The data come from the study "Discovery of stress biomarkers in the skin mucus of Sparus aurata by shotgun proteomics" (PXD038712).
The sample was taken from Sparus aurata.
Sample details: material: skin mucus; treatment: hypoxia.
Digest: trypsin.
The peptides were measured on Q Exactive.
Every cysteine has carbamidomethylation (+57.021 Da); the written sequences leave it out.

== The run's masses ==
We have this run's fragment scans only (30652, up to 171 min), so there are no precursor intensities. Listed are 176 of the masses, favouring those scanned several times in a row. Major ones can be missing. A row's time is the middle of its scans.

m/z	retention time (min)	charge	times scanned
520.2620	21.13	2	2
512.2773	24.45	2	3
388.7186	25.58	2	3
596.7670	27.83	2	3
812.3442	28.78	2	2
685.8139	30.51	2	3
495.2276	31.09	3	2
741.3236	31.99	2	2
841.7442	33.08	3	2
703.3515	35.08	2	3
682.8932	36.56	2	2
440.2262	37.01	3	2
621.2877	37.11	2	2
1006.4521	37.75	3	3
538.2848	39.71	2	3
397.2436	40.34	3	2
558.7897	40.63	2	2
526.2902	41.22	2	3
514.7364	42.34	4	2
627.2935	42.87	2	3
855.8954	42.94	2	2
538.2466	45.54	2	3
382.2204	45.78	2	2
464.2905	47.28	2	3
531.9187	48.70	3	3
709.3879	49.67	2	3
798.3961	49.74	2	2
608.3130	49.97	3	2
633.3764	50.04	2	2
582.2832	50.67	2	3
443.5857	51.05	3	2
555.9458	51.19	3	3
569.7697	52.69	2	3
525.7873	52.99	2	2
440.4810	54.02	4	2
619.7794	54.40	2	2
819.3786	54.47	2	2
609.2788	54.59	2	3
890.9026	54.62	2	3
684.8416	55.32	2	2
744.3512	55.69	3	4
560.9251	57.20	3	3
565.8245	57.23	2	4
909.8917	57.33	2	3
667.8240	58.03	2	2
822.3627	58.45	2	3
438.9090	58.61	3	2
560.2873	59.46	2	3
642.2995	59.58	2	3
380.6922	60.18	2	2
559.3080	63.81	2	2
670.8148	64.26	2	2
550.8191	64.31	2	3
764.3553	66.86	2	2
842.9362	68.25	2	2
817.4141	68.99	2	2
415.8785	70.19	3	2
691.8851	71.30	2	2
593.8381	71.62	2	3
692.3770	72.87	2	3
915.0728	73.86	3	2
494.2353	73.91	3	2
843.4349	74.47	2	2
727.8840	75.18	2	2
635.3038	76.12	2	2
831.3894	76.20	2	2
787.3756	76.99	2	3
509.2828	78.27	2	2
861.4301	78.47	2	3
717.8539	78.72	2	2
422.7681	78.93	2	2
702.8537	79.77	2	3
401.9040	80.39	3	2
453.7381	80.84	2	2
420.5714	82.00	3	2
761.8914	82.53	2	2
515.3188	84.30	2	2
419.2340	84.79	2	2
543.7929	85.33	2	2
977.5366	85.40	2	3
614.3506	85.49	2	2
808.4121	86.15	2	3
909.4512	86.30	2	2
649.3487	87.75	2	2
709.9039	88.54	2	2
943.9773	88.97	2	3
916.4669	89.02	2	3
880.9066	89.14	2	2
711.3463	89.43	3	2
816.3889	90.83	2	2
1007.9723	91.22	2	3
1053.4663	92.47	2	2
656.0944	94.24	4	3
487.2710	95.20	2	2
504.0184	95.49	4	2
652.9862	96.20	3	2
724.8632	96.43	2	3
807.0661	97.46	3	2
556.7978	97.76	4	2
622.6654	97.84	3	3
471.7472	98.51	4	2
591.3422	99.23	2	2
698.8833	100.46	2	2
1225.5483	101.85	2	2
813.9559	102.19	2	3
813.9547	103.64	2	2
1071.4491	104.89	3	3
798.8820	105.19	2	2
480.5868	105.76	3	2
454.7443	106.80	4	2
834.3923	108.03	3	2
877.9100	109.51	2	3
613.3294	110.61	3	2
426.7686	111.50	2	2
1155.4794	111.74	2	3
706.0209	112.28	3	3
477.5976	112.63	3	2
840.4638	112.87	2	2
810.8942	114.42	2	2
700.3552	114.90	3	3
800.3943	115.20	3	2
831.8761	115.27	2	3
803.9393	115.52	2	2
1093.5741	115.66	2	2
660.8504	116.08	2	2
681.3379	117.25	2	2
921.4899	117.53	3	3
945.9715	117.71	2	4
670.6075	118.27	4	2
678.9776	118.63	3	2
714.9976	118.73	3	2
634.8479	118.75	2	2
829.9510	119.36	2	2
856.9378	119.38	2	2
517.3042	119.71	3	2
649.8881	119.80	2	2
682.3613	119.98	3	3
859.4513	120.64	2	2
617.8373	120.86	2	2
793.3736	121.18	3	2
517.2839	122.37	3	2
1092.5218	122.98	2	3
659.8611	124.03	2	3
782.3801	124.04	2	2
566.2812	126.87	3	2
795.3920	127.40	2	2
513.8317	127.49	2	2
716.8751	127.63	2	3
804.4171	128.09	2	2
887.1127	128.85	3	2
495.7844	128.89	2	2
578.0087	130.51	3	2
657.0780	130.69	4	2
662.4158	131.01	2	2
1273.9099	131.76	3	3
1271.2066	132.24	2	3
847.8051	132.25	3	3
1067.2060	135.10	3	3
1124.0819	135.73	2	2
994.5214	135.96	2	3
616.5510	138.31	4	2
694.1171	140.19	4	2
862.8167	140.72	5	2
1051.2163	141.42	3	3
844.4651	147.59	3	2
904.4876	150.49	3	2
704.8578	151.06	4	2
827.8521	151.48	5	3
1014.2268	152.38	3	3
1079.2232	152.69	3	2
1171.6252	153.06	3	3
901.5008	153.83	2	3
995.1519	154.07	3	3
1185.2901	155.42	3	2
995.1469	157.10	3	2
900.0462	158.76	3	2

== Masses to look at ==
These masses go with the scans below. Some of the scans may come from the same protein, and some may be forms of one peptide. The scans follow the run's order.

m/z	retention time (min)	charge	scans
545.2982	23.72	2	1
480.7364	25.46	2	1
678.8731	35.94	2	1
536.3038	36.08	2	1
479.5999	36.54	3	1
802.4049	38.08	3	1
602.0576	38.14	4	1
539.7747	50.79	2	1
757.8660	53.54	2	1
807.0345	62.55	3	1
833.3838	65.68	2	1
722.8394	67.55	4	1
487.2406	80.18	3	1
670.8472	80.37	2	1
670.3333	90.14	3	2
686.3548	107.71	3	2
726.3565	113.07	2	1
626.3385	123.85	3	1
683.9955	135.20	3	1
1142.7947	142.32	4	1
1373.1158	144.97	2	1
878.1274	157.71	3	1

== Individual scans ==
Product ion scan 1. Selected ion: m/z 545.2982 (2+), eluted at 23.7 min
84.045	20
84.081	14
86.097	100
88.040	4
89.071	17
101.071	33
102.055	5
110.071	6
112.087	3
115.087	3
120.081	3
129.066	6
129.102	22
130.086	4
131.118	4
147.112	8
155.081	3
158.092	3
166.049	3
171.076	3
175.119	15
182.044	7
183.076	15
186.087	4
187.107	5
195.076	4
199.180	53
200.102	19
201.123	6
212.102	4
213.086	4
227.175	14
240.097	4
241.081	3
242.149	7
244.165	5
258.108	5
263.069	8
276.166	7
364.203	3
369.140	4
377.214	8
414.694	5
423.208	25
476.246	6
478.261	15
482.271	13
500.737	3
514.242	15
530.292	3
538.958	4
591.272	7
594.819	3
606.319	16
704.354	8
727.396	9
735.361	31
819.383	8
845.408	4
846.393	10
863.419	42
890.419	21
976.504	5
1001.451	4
Rank 1: LLQEQTTTR (0.99)
From: Keratin, type II cytoskeletal 8-like (LOC115583920, A0A671XHD7) (or a close relative)
Annotation:
175.119 → y(1)
276.166 → y(2)
377.214 → y(3)
478.261 → y(4)
606.319 → y(5)
735.361 → y(6)
863.419 → y(7)
976.504 → y(8)
227.175 → b(2)
158.092 → y(1)-NH3
845.408 → y(7)-H2O
846.393 → y(7)-NH3
423.208 → y(7)-H2O²⁺
199.180 → a(2)
240.097 → QE-H2O internal
242.149 → LQ internal
258.108 → QE internal
84.045 → E-H2O immonium
86.097 → L/I immonium
101.071 → Q immonium
102.055 → E immonium
112.087 → R-NH3 immonium

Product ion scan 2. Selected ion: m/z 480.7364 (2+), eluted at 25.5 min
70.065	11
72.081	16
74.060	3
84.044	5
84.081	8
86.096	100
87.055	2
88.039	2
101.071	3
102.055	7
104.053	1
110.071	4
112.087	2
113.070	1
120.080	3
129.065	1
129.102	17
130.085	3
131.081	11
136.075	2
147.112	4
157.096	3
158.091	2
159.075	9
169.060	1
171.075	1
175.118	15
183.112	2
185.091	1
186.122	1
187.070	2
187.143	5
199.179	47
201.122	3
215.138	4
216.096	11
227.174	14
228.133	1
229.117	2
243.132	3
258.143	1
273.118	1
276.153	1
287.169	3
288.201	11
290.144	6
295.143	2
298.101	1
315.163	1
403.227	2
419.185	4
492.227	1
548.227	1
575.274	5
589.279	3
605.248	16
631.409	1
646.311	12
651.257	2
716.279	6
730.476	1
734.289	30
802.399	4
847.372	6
Rank 1: LLEGEEDR (0.99)
From: Keratin, type II cytoskeletal 8-like (LOC115583920, A0A671XHD7) (or a close relative)
Annotation:
175.118 → y(1)
290.144 → y(2)
419.185 → y(3)
548.227 → y(4)
605.248 → y(5)
734.289 → y(6)
847.372 → y(7)
227.174 → b(2)
158.091 → y(1)-NH3
273.118 → y(2)-NH3
716.279 → y(6)-H2O
199.179 → a(2)
159.075 → EG-CO internal
169.060 → EG-H2O internal
187.070 → EG internal
215.138 → LE-CO internal
243.132 → LE internal
84.044 → E-H2O immonium
86.096 → L/I immonium
88.039 → D immonium
102.055 → E immonium
112.087 → R-NH3 immonium

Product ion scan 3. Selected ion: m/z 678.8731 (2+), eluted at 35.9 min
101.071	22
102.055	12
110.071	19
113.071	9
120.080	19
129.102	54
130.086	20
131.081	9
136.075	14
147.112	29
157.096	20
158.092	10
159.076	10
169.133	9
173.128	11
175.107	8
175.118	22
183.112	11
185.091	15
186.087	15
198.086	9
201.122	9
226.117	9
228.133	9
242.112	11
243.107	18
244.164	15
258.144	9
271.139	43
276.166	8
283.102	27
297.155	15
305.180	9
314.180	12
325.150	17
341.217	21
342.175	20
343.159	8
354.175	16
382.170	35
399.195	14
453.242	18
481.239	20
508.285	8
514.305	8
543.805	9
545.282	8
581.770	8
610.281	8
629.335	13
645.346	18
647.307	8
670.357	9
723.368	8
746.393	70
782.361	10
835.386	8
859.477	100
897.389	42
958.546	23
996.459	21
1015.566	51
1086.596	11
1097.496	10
Rank 1: VGNAGVITMNRPK (0.99)
From: 3-hydroxyisobutyryl-CoA hydrolase (HIBCH, A0A671U7J7)
Annotation:
147.112 → y(1)
244.164 → y(2)
514.305 → y(4)
645.346 → y(5)
746.393 → y(6)
859.477 → y(7)
958.546 → y(8)
1015.566 → y(9)
508.285 → y(9)²⁺
1086.596 → y(10)
543.805 → y(10)²⁺
629.335 → y(12)²⁺
157.096 → b(2)
271.139 → b(3)
342.175 → b(4)
399.195 → b(5)
130.086 → y(1)-NH3
325.150 → b(4)-NH3
382.170 → b(5)-NH3
481.239 → b(6)-NH3
129.102 → a(2)
314.180 → a(4)
670.357 → precursor-NH3²⁺
158.092 → NA-CO internal
186.087 → NA internal
228.133 → AGV internal
243.107 → GNA internal
341.217 → AGVI internal

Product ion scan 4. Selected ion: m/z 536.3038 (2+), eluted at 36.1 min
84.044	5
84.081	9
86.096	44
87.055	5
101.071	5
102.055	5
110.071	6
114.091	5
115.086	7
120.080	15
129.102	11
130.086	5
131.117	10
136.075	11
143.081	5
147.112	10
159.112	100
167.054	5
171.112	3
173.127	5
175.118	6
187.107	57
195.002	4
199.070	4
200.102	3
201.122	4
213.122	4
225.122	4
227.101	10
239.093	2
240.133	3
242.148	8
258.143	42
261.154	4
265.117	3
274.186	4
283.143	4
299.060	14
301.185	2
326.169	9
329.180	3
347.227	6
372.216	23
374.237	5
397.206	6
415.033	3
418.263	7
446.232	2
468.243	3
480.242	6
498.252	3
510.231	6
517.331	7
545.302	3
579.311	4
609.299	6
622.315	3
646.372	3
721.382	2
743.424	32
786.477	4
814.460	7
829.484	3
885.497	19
Rank 1: SVAAPEVATVK (0.99)
From: Keratin, type II cytoskeletal 8-like (LOC115583920, A0A671XHD7) (or a close relative)
Annotation:
147.112 → y(1)
347.227 → y(3)
418.263 → y(4)
517.331 → y(5)
646.372 → y(6)
743.424 → y(7)
372.216 → y(7)²⁺
814.460 → y(8)
885.497 → y(9)
187.107 → b(2)
258.143 → b(3)
329.180 → b(4)
129.102 → y(1)-H2O
130.086 → y(1)-NH3
240.133 → b(3)-H2O
159.112 → a(2)
301.185 → a(4)
115.086 → AA-CO internal
143.081 → AA internal
171.112 → VA internal
173.127 → TV-CO internal
201.122 → TV internal
227.101 → PE internal
242.148 → VAA internal
326.169 → PEV internal
397.206 → APEV internal
498.252 → PEVAT internal
84.044 → E-H2O immonium
84.081 → K-NH3 immonium
102.055 → E immonium

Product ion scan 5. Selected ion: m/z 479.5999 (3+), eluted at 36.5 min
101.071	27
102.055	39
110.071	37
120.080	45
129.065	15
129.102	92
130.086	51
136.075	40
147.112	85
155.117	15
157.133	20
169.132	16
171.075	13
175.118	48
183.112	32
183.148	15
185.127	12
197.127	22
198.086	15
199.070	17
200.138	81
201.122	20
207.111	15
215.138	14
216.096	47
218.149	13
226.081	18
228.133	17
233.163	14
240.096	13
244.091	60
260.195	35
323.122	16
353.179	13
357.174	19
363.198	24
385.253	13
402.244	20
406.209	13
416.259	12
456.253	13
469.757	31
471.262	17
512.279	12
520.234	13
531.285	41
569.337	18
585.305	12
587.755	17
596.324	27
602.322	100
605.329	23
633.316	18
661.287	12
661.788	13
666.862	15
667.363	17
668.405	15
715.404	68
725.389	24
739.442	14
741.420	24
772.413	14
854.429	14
Rank 1: NLEQANHKLEIK (0.90)
From: Keratin 18a, tandem duplicate 1 (LOC115585319, A0A671U6B7) (or a close relative)
Annotation:
147.112 → y(1)
260.195 → y(2)
605.329 → y(10)²⁺
228.133 → b(2)
357.174 → b(3)
129.102 → y(1)-H2O
130.086 → y(1)-NH3
596.324 → y(10)-H2O²⁺
200.138 → a(2)
101.071 → Q immonium
102.055 → E immonium
110.071 → H immonium
Probable second peptide in the scan: NEIAELNR, charge 2, m/z 479.75; its peaks: y(1) 175.118, b(2) 244.091, y(3) 402.244, y(4) 531.285, y(5) 602.322, y(6) 715.404

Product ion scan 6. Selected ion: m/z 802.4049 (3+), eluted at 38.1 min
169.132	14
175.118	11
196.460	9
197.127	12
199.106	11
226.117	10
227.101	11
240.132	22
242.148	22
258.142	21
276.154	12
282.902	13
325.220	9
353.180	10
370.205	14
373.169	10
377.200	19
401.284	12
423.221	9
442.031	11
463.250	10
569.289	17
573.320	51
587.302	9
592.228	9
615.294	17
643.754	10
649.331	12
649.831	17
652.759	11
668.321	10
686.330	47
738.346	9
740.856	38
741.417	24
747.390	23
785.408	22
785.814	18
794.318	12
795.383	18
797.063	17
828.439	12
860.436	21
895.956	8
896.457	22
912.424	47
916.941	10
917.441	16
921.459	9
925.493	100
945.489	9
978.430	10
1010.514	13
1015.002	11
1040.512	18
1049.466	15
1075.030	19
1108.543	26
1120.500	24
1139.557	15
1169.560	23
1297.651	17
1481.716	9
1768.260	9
Rank 1: KEEEVAPEPVKEDPSPAPVTEK (0.99)
From: Zinc finger protein 185 with LIM domain (znf185, A0A671VRK1)
Annotation:
276.154 → y(2)
377.200 → y(3)
573.320 → y(5)
828.439 → y(8)
925.493 → y(9)
463.250 → y(9)²⁺
1040.512 → y(10)
1169.560 → y(11)
1297.651 → y(12)
649.331 → y(12)²⁺
747.390 → y(14)²⁺
860.436 → y(16)²⁺
895.956 → y(17)²⁺
945.489 → y(18)²⁺
258.142 → b(2)
615.294 → b(5)
686.330 → b(6)
912.424 → b(8)
1108.543 → b(10)
740.856 → b(13)²⁺
916.941 → b(17)²⁺
1015.002 → b(19)²⁺
240.132 → b(2)-H2O
668.321 → b(6)-H2O
587.302 → a(5)
169.132 → PV-CO internal
197.127 → PV internal
199.106 → PE-CO internal
227.101 → PE internal
325.220 → PVK internal
353.180 → PSPA internal
373.169 → KED internal
423.221 → PEPV internal
569.289 → PVKED internal
649.831 → y(12)²⁺ 13C
917.441 → b(17)²⁺ 13C
Probable second peptide in the scan: LQQLAASNSEDAVEK, charge 2, m/z 801.90; its peaks: b(2) 242.148, b(3) 370.205, y(9) 978.430, y(10) 1049.466, y(11) 1120.500

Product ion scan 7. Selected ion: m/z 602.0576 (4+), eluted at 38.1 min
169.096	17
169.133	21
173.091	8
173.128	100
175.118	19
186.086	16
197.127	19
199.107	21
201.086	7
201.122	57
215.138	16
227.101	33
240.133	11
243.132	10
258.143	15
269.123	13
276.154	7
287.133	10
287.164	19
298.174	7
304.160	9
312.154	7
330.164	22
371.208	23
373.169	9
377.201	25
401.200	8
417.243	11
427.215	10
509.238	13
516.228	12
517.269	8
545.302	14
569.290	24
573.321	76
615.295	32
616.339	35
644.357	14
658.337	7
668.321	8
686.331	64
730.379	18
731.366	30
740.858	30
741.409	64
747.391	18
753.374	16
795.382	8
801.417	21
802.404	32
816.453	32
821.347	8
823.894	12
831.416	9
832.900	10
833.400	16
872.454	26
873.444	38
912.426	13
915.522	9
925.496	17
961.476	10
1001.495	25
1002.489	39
The same neutral mass as scan 6, in a different charge state and at about the same time. Shared peaks include that scan's b(6), b(8), b(13)²⁺, y(2), y(3), y(5), y(9) and y(14)²⁺.
Rank 1: KEEEVAPEPVKEDPSPAPVTEK (0.99)
From: Zinc finger protein 185 with LIM domain (znf185, A0A671VRK1)
Annotation:
276.154 → y(2)
377.201 → y(3)
573.321 → y(5)
287.164 → y(5)²⁺
644.357 → y(6)
741.409 → y(7)
371.208 → y(7)²⁺
925.496 → y(9)
747.391 → y(14)²⁺
258.143 → b(2)
516.228 → b(4)
615.295 → b(5)
686.331 → b(6)
912.426 → b(8)
740.858 → b(13)²⁺
832.900 → b(15)²⁺
1001.495 → y(19)-NH3²⁺
240.133 → b(2)-H2O
668.321 → b(6)-H2O
823.894 → b(15)-H2O²⁺
658.337 → a(6)
802.404 → precursor³⁺
298.174 → PVT internal
312.154 → VTE-H2O internal
330.164 → VTE internal
373.169 → KED internal
427.215 → PVTE internal
569.290 → PVKED internal
833.400 → b(15)²⁺ 13C

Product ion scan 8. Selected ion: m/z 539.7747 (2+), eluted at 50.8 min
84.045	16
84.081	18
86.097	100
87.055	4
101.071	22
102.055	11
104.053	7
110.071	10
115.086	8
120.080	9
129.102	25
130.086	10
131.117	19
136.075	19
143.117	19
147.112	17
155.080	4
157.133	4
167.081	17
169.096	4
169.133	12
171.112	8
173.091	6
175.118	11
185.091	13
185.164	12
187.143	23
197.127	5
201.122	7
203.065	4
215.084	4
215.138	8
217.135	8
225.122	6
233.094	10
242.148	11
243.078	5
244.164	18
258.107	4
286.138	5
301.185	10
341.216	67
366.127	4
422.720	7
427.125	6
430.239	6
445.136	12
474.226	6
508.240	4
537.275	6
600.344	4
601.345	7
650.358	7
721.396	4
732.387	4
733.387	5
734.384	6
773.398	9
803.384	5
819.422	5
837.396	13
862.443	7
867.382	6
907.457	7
Rank 1: LQSEIDM(+15.99)VK (0.90)
From: Keratin, type II cytoskeletal 8-like (LOC115583920, A0A671XHD7) (or a close relative)
Annotation:
147.112 → y(1)
508.240 → y(4)
837.396 → y(7)
242.148 → b(2)
129.102 → y(1)-H2O
130.086 → y(1)-NH3
474.226 → y(8)-H2O²⁺
225.122 → b(2)-NH3
301.185 → a(3)
84.045 → E-H2O immonium
84.081 → K-NH3 immonium
86.097 → L/I immonium
101.071 → Q immonium
102.055 → E immonium
104.053 → M immonium

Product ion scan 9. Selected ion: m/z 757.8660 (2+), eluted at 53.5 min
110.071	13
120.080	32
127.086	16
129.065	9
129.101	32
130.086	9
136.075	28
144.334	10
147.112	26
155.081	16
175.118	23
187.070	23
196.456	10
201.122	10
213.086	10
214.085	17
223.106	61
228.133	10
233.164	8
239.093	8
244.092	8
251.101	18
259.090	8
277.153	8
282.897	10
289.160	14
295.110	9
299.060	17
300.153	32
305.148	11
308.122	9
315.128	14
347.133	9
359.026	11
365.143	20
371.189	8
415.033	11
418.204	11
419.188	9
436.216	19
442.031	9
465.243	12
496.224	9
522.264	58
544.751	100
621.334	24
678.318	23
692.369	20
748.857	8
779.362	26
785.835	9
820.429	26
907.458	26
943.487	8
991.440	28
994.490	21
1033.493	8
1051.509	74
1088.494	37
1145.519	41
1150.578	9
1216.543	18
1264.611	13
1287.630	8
Rank 1: SYGGVGSSGAAVGGGGFK (0.99)
From: Keratin, type II cytoskeletal 8-like (LOC115583920, A0A671XHD7) (or a close relative)
Annotation:
147.112 → y(1)
465.243 → y(5)
522.264 → y(6)
621.334 → y(7)
692.369 → y(8)
820.429 → y(10)
907.458 → y(11)
994.490 → y(12)
1051.509 → y(13)
1150.578 → y(14)
1264.611 → y(16)
251.101 → b(2)
308.122 → b(3)
365.143 → b(4)
129.101 → y(1)-H2O
130.086 → y(1)-NH3
277.153 → y(2)-NH3
1033.493 → y(13)-H2O
347.133 → b(4)-H2O
223.106 → a(2)
748.857 → precursor-H2O²⁺
129.065 → GA internal
228.133 → AVG internal
120.080 → F immonium
136.075 → Y immonium

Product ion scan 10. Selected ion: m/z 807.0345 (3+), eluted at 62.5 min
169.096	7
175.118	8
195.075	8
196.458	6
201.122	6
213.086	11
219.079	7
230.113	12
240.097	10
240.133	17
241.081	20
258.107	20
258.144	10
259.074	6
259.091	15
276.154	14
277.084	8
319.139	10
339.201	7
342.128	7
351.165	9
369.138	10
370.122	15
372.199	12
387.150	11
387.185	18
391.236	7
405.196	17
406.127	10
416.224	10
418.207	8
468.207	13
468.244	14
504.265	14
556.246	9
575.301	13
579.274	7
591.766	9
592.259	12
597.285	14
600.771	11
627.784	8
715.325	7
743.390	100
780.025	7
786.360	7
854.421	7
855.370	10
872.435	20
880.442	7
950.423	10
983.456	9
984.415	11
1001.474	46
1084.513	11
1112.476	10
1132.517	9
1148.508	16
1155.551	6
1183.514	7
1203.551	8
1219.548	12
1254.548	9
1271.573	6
Rank 1: QEEVKEEEQAAM(+15.99)EEPAAVEEK (0.99)
From: Keratin, type II cytoskeletal 8-like (LOC115583920, A0A671XHD7) (or a close relative)
Annotation:
276.154 → y(2)
405.196 → y(3)
504.265 → y(4)
575.301 → y(5)
743.390 → y(7)
372.199 → y(7)²⁺
872.435 → y(8)
1001.474 → y(9)
1148.508 → y(10)
1219.548 → y(11)
258.107 → b(2)
387.150 → b(3)
600.771 → b(10)²⁺
1271.573 → b(11)
258.144 → y(2)-H2O
387.185 → y(3)-H2O
854.421 → y(8)-H2O
983.456 → y(9)-H2O
1084.513 → y(10)-CH4SO
1155.551 → y(11)-CH4SO
240.097 → b(2)-H2O
241.081 → b(2)-NH3
369.138 → b(3)-H2O
370.122 → b(3)-NH3
468.207 → b(4)-H2O
597.285 → b(5)-NH3
855.370 → b(7)-NH3
984.415 → b(8)-NH3
1112.476 → b(9)-NH3
556.246 → b(9)-H2O²⁺
1183.514 → b(10)-NH3
591.766 → b(10)-H2O²⁺
592.259 → b(10)-NH3²⁺
1254.548 → b(11)-NH3
230.113 → a(2)
169.096 → PA internal
219.079 → AM(+15.99) internal
240.133 → PAA internal
259.074 → M(+15.99)E-H2O internal
259.091 → EE internal
277.084 → M(+15.99)E internal
339.201 → PAAV internal
406.127 → M(+15.99)EE internal
468.244 → PAAVE internal

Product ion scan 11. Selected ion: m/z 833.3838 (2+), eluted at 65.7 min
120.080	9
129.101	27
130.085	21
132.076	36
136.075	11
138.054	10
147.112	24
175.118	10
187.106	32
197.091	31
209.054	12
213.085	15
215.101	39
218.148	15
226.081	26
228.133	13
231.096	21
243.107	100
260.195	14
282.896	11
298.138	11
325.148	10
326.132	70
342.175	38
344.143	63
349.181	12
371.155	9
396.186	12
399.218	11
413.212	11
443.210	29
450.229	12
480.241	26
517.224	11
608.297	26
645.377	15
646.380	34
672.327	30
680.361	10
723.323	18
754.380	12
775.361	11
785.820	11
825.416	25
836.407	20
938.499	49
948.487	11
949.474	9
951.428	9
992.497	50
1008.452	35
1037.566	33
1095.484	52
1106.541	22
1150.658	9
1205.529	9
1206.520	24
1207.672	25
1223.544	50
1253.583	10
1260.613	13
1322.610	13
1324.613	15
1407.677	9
Rank 1: (+42.01)-ATEVQSGDLDSATSSR (0.99)
From: Golgi resident protein GCP60 (ACBD3, A0A671XDN2)
Annotation:
175.118 → y(1)
349.181 → y(3)
450.229 → y(4)
608.297 → y(6)
723.323 → y(7)
836.407 → y(8)
951.428 → y(9)
1008.452 → y(10)
1095.484 → y(11)
1223.544 → y(12)
1322.610 → y(13)
215.101 → b(2)
344.143 → b(3)
443.210 → b(4)
1205.529 → y(12)-H2O
1206.520 → y(12)-NH3
197.091 → b(2)-H2O
326.132 → b(3)-H2O
187.106 → a(2)
Probable second peptide in the scan: DVSSAGLVIANHQDIK, charge 2, m/z 833.94; its peaks: y(1) 147.112, y(2) 260.195, b(6) 517.224, y(6) 754.380, y(7) 825.416, y(8) 938.499, y(9) 1037.566, y(10) 1150.658, y(11) 1207.672, b(14) 1407.677

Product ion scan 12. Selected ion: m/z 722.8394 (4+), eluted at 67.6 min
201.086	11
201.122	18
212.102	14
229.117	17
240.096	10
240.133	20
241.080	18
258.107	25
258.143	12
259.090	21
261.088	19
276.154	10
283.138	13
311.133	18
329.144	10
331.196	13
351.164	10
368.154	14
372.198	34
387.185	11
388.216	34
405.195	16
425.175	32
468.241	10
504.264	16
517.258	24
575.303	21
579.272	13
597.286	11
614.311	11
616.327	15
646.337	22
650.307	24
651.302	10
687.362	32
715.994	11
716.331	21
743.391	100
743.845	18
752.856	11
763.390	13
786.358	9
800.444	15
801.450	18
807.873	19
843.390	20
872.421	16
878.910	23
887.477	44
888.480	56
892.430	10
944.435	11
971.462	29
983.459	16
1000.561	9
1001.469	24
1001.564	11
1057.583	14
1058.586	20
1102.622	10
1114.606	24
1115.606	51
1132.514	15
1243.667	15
Relative to scan 10, the neutral mass is about 469.25 Da heavier. Shared peaks include scan 10's y(2), y(3), y(4), y(5), y(7), y(7)²⁺ and y(9).
Rank 1: VEEKQEEVKEEEQAAMEEPAAVEEK (0.99)
From: Keratin, type II cytoskeletal 8-like (LOC115583920, A0A671XHD7) (or a close relative)
Annotation:
276.154 → y(2)
405.195 → y(3)
504.264 → y(4)
575.303 → y(5)
646.337 → y(6)
743.391 → y(7)
372.198 → y(7)²⁺
1001.469 → y(9)
1132.514 → y(10)
229.117 → b(2)
614.311 → b(5)
971.462 → b(8)
743.845 → b(12)²⁺
807.873 → b(13)²⁺
843.390 → b(14)²⁺
878.910 → b(15)²⁺
944.435 → b(16)²⁺
258.143 → y(2)-H2O
387.185 → y(3)-H2O
983.459 → y(9)-H2O
468.241 → b(4)-H2O
597.286 → b(5)-NH3
201.122 → a(2)
240.133 → PAA internal
241.080 → EE-H2O internal
259.090 → EE internal
261.088 → ME internal
Probable second peptide in the scan: EAGAGGLSIAVEGPSK, charge 2, m/z 721.88; its peaks: b(2) 201.086, b(3) 258.107, b(4) 329.144, y(3) 331.196, y(4) 388.216, y(5) 517.258, y(6) 616.327, y(7) 687.362, y(8) 800.444, y(9) 887.477, y(10) 1000.561, y(11) 1057.583, y(12) 1114.606

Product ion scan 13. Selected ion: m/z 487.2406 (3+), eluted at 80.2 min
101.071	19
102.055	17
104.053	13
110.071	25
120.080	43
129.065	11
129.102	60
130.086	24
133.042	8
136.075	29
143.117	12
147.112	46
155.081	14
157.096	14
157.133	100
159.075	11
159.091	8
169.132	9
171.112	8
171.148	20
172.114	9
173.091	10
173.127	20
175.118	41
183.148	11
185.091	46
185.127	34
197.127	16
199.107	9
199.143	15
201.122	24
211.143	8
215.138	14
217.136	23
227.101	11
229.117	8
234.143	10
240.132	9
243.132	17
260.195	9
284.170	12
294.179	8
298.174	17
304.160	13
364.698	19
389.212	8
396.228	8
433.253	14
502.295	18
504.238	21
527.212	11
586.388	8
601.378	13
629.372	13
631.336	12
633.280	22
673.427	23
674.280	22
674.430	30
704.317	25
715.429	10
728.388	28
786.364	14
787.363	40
Rank 1: NSLEAQIAEAEER (0.90)
From: Keratin, type II cytoskeletal 8-like (LOC115583920, A0A671XHD7) (or a close relative)
Annotation:
175.118 → y(1)
304.160 → y(2)
504.238 → y(4)
633.280 → y(5)
704.317 → y(6)
101.071 → Q immonium
102.055 → E immonium
Probable second peptide in the scan: LRYPVTPELVDR, charge 3, m/z 486.61; its peaks: y(3) 389.212, b(3) 433.253, y(4) 502.295, b(5) 629.372, y(5) 631.336, y(6) 728.388

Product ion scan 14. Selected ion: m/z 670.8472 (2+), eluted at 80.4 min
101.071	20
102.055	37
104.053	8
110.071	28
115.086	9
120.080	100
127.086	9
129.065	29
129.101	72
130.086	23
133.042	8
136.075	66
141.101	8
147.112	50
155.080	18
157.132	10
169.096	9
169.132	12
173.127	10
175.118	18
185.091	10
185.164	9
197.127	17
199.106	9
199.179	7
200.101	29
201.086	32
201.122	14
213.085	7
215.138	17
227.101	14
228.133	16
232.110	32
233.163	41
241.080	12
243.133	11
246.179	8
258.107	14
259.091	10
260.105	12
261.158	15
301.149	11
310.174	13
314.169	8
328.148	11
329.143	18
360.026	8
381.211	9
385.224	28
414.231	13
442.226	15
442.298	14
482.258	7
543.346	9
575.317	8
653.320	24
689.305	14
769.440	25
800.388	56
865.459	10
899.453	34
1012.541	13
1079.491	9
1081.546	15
Rank 1: AGAELVFGNTAYK (0.99)
From: Extended synaptotagmin 1 (ESYT1, A0A671Y6R8)
Annotation:
147.112 → y(1)
310.174 → y(2)
381.211 → y(3)
482.258 → y(4)
653.320 → y(6)
800.388 → y(7)
899.453 → y(8)
1012.541 → y(9)
129.065 → b(2)
200.101 → b(3)
329.143 → b(4)
442.226 → b(5)
129.101 → y(1)-H2O
130.086 → y(1)-NH3
101.071 → a(2)
301.149 → a(4)
414.231 → a(5)
201.086 → AE internal
215.138 → EL-CO internal
243.133 → EL internal
258.107 → GAE internal
314.169 → AEL internal
102.055 → E immonium
120.080 → F immonium
136.075 → Y immonium

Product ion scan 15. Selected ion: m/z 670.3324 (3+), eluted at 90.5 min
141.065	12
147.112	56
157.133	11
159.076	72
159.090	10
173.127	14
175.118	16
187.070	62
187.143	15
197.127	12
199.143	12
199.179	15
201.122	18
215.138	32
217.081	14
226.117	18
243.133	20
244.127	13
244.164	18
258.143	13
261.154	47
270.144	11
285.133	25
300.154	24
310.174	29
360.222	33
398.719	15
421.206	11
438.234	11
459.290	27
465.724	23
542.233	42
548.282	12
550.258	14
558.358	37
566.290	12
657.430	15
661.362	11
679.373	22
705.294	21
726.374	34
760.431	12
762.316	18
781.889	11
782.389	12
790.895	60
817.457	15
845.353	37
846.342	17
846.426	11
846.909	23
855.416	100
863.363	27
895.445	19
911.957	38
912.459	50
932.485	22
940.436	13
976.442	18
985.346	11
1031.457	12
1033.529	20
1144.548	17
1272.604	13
Rank 1: HFEQYGTLTDCVVVVNK (0.99)
From: Heterogeneous nuclear ribonucleoprotein A0 (HNRNPA0, A0A671YDI5)
Annotation:
147.112 → y(1)
261.154 → y(2)
360.222 → y(3)
459.290 → y(4)
558.358 → y(5)
657.430 → y(6)
817.457 → y(7)
932.485 → y(8)
1033.529 → y(9)
285.133 → b(2)
542.233 → b(4)
705.294 → b(5)
762.316 → b(6)
863.363 → b(7)
976.442 → b(8)
244.127 → y(2)-NH3
845.353 → b(7)-H2O
846.342 → b(7)-NH3

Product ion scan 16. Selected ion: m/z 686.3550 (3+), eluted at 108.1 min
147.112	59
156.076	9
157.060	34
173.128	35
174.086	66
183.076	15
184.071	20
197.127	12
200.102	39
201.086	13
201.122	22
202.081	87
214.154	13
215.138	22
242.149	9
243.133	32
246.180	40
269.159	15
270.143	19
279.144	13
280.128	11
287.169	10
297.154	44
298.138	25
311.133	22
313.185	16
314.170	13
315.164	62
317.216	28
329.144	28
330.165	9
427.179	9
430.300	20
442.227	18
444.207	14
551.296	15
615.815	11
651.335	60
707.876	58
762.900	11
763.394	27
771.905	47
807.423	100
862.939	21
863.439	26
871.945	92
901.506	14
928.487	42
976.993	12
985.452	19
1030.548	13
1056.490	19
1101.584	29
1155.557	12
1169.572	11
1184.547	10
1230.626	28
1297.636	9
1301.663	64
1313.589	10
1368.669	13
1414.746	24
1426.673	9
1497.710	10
Against scan 13, the neutral mass is about 597.34 Da heavier. Shifted by that mass: scan 13's y(2) to 901.506 (y(8) here), y(4) to 1101.584 (y(10) here), y(5) to 1230.626 (y(11) here), y(6) to 1301.663 (y(12) here).
Rank 1: NSLEAQIAEAEERGEIAVK (0.99)
From: Keratin, type II cytoskeletal 8-like (LOC115583920, A0A671XHD7) (or a close relative)
Annotation:
147.112 → y(1)
246.180 → y(2)
317.216 → y(3)
430.300 → y(4)
901.506 → y(8)
1030.548 → y(9)
1101.584 → y(10)
551.296 → y(10)²⁺
1230.626 → y(11)
615.815 → y(11)²⁺
1301.663 → y(12)
651.335 → y(12)²⁺
1414.746 → y(13)
707.876 → y(13)²⁺
771.905 → y(14)²⁺
807.423 → y(15)²⁺
871.945 → y(16)²⁺
928.487 → y(17)²⁺
202.081 → b(2)
315.164 → b(3)
444.207 → b(4)
762.900 → y(14)-H2O²⁺
763.394 → y(14)-NH3²⁺
862.939 → y(16)-H2O²⁺
863.439 → y(16)-NH3²⁺
184.071 → b(2)-H2O
297.154 → b(3)-H2O
298.138 → b(3)-NH3
427.179 → b(4)-NH3
174.086 → a(2)
287.169 → a(3)
173.128 → SL-CO internal
183.076 → EA-H2O internal
200.102 → AQ internal
201.086 → EA internal
201.122 → SL internal
214.154 → QI-CO internal
215.138 → LE-CO internal
242.149 → QI internal
243.133 → LE internal
311.133 → EAQ-H2O internal
313.185 → AQI internal
314.170 → LEA internal
329.144 → EAQ internal
330.165 → SLE internal
442.227 → LEAQ internal

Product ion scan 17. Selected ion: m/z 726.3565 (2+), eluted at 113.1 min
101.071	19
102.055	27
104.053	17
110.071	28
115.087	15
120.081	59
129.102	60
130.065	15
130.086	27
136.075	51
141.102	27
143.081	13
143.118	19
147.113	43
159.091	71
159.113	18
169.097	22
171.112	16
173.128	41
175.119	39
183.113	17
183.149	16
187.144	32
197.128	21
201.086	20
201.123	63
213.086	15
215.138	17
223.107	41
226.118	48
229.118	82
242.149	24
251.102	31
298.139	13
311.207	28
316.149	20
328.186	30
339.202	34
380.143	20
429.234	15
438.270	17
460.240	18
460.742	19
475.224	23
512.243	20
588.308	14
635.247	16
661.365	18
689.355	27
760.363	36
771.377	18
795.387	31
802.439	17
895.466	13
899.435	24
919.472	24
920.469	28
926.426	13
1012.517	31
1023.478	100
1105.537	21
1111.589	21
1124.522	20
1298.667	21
Rank 1: IDVTPMSGFDLEK (0.99)
From: Prostaglandin D2 synthase b, tandem duplicate 1 (ptgdsb.1, A0A671WD66)
Annotation:
147.113 → y(1)
795.387 → y(7)
926.426 → y(8)
1023.478 → y(9)
512.243 → y(9)²⁺
1124.522 → y(10)
229.118 → b(2)
328.186 → b(3)
429.234 → b(4)
129.102 → y(1)-H2O
130.086 → y(1)-NH3
201.123 → a(2)
298.139 → DVT-H2O internal
316.149 → DVT internal
635.247 → PMSGFD internal
102.055 → E immonium
104.053 → M immonium
120.081 → F immonium

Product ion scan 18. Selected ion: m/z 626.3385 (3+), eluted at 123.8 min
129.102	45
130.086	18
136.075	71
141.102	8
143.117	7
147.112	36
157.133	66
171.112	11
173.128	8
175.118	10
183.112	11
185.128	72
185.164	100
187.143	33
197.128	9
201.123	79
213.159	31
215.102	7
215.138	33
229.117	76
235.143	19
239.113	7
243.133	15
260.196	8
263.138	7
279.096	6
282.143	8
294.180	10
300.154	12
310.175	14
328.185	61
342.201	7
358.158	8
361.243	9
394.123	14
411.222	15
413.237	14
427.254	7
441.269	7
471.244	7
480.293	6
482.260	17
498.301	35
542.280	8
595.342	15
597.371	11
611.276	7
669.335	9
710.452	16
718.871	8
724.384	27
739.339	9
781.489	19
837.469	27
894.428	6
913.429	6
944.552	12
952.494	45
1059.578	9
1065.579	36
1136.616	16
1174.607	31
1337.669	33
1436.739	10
Rank 1: IVDIVYDDYALVHTIK (0.99)
From: Prostaglandin D2 synthase b, tandem duplicate 1 (ptgdsb.1, A0A671WD66)
Annotation:
147.112 → y(1)
260.196 → y(2)
361.243 → y(3)
498.301 → y(4)
597.371 → y(5)
710.452 → y(6)
781.489 → y(7)
944.552 → y(8)
1059.578 → y(9)
1174.607 → y(10)
1337.669 → y(11)
669.335 → y(11)²⁺
1436.739 → y(12)
718.871 → y(12)²⁺
213.159 → b(2)
328.185 → b(3)
441.269 → b(4)
129.102 → y(1)-H2O
130.086 → y(1)-NH3
480.293 → y(4)-H2O
310.175 → b(3)-H2O
185.164 → a(2)
394.123 → YDD internal
427.254 → VDIV internal
136.075 → Y immonium

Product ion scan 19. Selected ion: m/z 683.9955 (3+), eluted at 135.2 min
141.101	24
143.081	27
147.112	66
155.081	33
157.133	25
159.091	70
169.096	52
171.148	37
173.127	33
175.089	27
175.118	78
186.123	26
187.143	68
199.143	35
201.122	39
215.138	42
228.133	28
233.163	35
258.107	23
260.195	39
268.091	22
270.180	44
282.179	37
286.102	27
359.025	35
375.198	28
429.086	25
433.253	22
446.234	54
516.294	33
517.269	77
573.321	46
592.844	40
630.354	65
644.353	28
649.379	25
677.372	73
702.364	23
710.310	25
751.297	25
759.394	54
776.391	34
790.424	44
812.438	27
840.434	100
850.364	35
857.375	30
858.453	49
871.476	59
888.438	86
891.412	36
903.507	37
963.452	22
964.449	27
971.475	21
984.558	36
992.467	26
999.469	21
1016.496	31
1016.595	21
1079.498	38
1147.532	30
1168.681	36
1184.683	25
Rank 1: YRIPFYMSTDCENLLK (0.99)
From: MAP/microtubule affinity-regulating kinase 3 (MARK2, A0A671TNB3)
Annotation:
147.112 → y(1)
260.195 → y(2)
187.143 → y(3)²⁺
776.391 → y(6)
891.412 → y(7)
992.467 → y(8)
1079.498 → y(9)
433.253 → b(3)
677.372 → b(5)
840.434 → b(6)
971.475 → b(7)
649.379 → a(5)
812.438 → a(6)

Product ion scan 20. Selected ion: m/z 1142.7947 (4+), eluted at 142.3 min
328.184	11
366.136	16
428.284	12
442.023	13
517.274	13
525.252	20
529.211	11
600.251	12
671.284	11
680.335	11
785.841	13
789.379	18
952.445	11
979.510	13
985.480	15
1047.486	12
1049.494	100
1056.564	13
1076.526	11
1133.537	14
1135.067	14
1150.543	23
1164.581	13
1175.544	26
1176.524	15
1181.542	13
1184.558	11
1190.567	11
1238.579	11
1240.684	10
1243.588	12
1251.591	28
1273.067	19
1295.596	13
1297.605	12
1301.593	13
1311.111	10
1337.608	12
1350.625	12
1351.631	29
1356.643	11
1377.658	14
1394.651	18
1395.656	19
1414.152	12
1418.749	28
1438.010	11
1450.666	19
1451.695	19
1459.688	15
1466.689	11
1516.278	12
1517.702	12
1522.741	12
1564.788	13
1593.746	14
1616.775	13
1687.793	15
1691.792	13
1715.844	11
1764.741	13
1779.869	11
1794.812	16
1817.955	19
Rank 1: FLQQYYSIYDSGDRQPLLDAYHDGASLSLTTPYSTQNPSR (0.90)
From: Nuclear RNA export factor 1 (NXF1, A0A671X573)
Annotation:
789.379 → y(7)
952.445 → y(8)
1049.494 → y(9)
525.252 → y(9)²⁺
1150.543 → y(10)
1251.591 → y(11)
1451.695 → y(13)
1564.788 → y(14)
1779.869 → y(17)
1133.537 → y(21)²⁺
517.274 → b(4)
680.335 → b(5)
1238.579 → y(23)-H2O²⁺
1450.666 → b(25)-NH3²⁺
1593.746 → b(28)-H2O²⁺

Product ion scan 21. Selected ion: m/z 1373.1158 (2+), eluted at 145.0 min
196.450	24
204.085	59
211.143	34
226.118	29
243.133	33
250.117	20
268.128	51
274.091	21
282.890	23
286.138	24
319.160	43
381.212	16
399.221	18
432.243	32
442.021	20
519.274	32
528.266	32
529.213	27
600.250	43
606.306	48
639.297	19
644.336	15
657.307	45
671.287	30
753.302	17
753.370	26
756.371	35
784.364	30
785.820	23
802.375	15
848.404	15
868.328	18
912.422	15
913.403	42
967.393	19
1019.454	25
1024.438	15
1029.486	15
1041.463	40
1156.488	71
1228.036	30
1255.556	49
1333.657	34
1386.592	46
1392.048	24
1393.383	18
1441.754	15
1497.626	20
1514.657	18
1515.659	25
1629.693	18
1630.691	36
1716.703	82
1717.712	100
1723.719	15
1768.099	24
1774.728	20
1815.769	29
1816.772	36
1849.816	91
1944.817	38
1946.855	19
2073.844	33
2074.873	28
Rank 1: WSPSTLEEVSDQMVDQCFSSLGDK (0.90)
From: 3-hydroxyisobutyryl-CoA hydrolase (HIBCH, A0A671U7J7)
Annotation:
319.160 → y(3)
432.243 → y(4)
519.274 → y(5)
606.306 → y(6)
753.370 → y(7)
913.403 → y(8)
1041.463 → y(9)
1156.488 → y(10)
1255.556 → y(11)
1386.592 → y(12)
1514.657 → y(13)
1629.693 → y(14)
1716.703 → y(15)
1815.769 → y(16)
1944.817 → y(17)
2073.844 → y(18)
1029.486 → b(9)
1024.438 → y(9)-NH3
1497.626 → y(13)-NH3
1228.036 → y(22)-NH3²⁺
268.128 → PST-H2O internal
286.138 → PST internal
399.221 → PSTL internal
528.266 → PSTLE internal
657.307 → PSTLEE internal
1515.659 → y(13) 13C
1717.712 → y(15) 13C
1816.772 → y(16) 13C

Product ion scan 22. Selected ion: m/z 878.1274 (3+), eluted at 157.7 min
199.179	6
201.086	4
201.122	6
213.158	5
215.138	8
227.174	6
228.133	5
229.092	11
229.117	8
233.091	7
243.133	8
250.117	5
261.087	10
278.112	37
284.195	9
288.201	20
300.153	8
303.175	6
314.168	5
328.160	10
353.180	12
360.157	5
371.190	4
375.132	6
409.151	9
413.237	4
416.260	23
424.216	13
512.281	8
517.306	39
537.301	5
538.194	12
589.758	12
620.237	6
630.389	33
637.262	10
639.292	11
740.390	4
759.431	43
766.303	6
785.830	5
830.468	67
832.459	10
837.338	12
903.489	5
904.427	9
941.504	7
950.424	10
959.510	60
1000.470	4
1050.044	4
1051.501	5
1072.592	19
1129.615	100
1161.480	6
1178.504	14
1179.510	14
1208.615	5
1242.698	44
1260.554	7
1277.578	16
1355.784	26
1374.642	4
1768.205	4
Rank 1: YNMEVEALNNVLLGLEAELTQLR (0.99)
From: Keratin 18a, tandem duplicate 1 (LOC115585319, A0A671U6B7) (or a close relative)
Annotation:
288.201 → y(2)
416.260 → y(3)
517.306 → y(4)
630.389 → y(5)
759.431 → y(6)
830.468 → y(7)
959.510 → y(8)
1072.592 → y(9)
1129.615 → y(10)
1242.698 → y(11)
1355.784 → y(12)
278.112 → b(2)
409.151 → b(3)
538.194 → b(4)
637.262 → b(5)
766.303 → b(6)
837.338 → b(7)
950.424 → b(8)
1178.504 → b(10)
1277.578 → b(11)
941.504 → y(8)-H2O
261.087 → b(2)-NH3
620.237 → b(5)-NH3
1161.480 → b(10)-NH3
1260.554 → b(11)-NH3
250.117 → a(2)
199.179 → LL-CO internal
201.086 → EA internal
201.122 → EV-CO internal
213.158 → VL internal
215.138 → LT internal
227.174 → LL internal
228.133 → LN internal
229.092 → NN internal
229.117 → EV internal
243.133 → LE internal
284.195 → LLG internal
300.153 → VEA internal
314.168 → EAL internal
328.160 → NNV internal
360.157 → MEV internal
371.190 → GLEA internal
375.132 → NME internal
413.237 → VEAL internal
1179.510 → b(10) 13C

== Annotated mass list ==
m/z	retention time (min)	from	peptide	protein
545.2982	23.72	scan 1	LLQEQTTTR	Keratin, type II cytoskeletal 8-like (A0A671XHD7) (or a close relative)
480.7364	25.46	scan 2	LLEGEEDR	Keratin, type II cytoskeletal 8-like (A0A671XHD7) (or a close relative)
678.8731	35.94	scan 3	VGNAGVITMNRPK	HIBCH
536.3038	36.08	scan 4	SVAAPEVATVK	Keratin, type II cytoskeletal 8-like (A0A671XHD7) (or a close relative)
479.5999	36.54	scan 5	NLEQANHKLEIK	Keratin 18a, tandem duplicate 1 (A0A671U6B7) (or a close relative)
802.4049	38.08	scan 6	KEEEVAPEPVKEDPSPAPVTEK	znf185
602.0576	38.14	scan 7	KEEEVAPEPVKEDPSPAPVTEK	znf185
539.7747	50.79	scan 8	LQSEIDM(+15.99)VK	Keratin, type II cytoskeletal 8-like (A0A671XHD7) (or a close relative)
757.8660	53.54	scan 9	SYGGVGSSGAAVGGGGFK	Keratin, type II cytoskeletal 8-like (A0A671XHD7) (or a close relative)
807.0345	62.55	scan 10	QEEVKEEEQAAM(+15.99)EEPAAVEEK	Keratin, type II cytoskeletal 8-like (A0A671XHD7) (or a close relative)
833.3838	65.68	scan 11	(+42.01)-ATEVQSGDLDSATSSR	ACBD3
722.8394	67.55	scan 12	VEEKQEEVKEEEQAAMEEPAAVEEK	Keratin, type II cytoskeletal 8-like (A0A671XHD7) (or a close relative)
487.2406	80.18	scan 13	NSLEAQIAEAEER	Keratin, type II cytoskeletal 8-like (A0A671XHD7) (or a close relative)
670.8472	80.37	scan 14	AGAELVFGNTAYK	ESYT1
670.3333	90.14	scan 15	HFEQYGTLTDCVVVVNK	HNRNPA0
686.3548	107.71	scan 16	NSLEAQIAEAEERGEIAVK	Keratin, type II cytoskeletal 8-like (A0A671XHD7) (or a close relative)
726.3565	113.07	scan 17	IDVTPMSGFDLEK	ptgdsb.1
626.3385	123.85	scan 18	IVDIVYDDYALVHTIK	ptgdsb.1
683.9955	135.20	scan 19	YRIPFYMSTDCENLLK	MARK2
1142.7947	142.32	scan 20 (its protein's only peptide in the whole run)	FLQQYYSIYDSGDRQPLLDAYHDGASLSLTTPYSTQNPSR	NXF1 (rests on one peptide)
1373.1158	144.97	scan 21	WSPSTLEEVSDQMVDQCFSSLGDK	HIBCH
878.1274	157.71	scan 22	YNMEVEALNNVLLGLEAELTQLR	Keratin 18a, tandem duplicate 1 (A0A671U6B7) (or a close relative)

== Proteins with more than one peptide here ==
- Scans 1, 2, 4, 8, 9, 10, 12, 13 and 16: 9 peptides of Keratin, type II cytoskeletal 8-like (LOC115583920, A0A671XHD7). These scans cover residues 75-92, 194-202, 386-394, 398-416, 463-470, 522-532 and 574-598 of its 613 residues.
- Scans 3 and 21: 2 peptides of 3-hydroxyisobutyryl-CoA hydrolase (HIBCH, A0A671U7J7). These scans cover residues 40-52 and 341-364 of its 368 residues.
- Scans 5 and 22: 2 peptides of Keratin 18a, tandem duplicate 1 (LOC115585319, A0A671U6B7). These scans cover residues 101-112 and 332-354 of its 427 residues.
- Scans 17 and 18: 2 peptides of Prostaglandin D2 synthase b, tandem duplicate 1 (ptgdsb.1, A0A671WD66). These scans cover residues 57-69 and 152-167 of its 220 residues.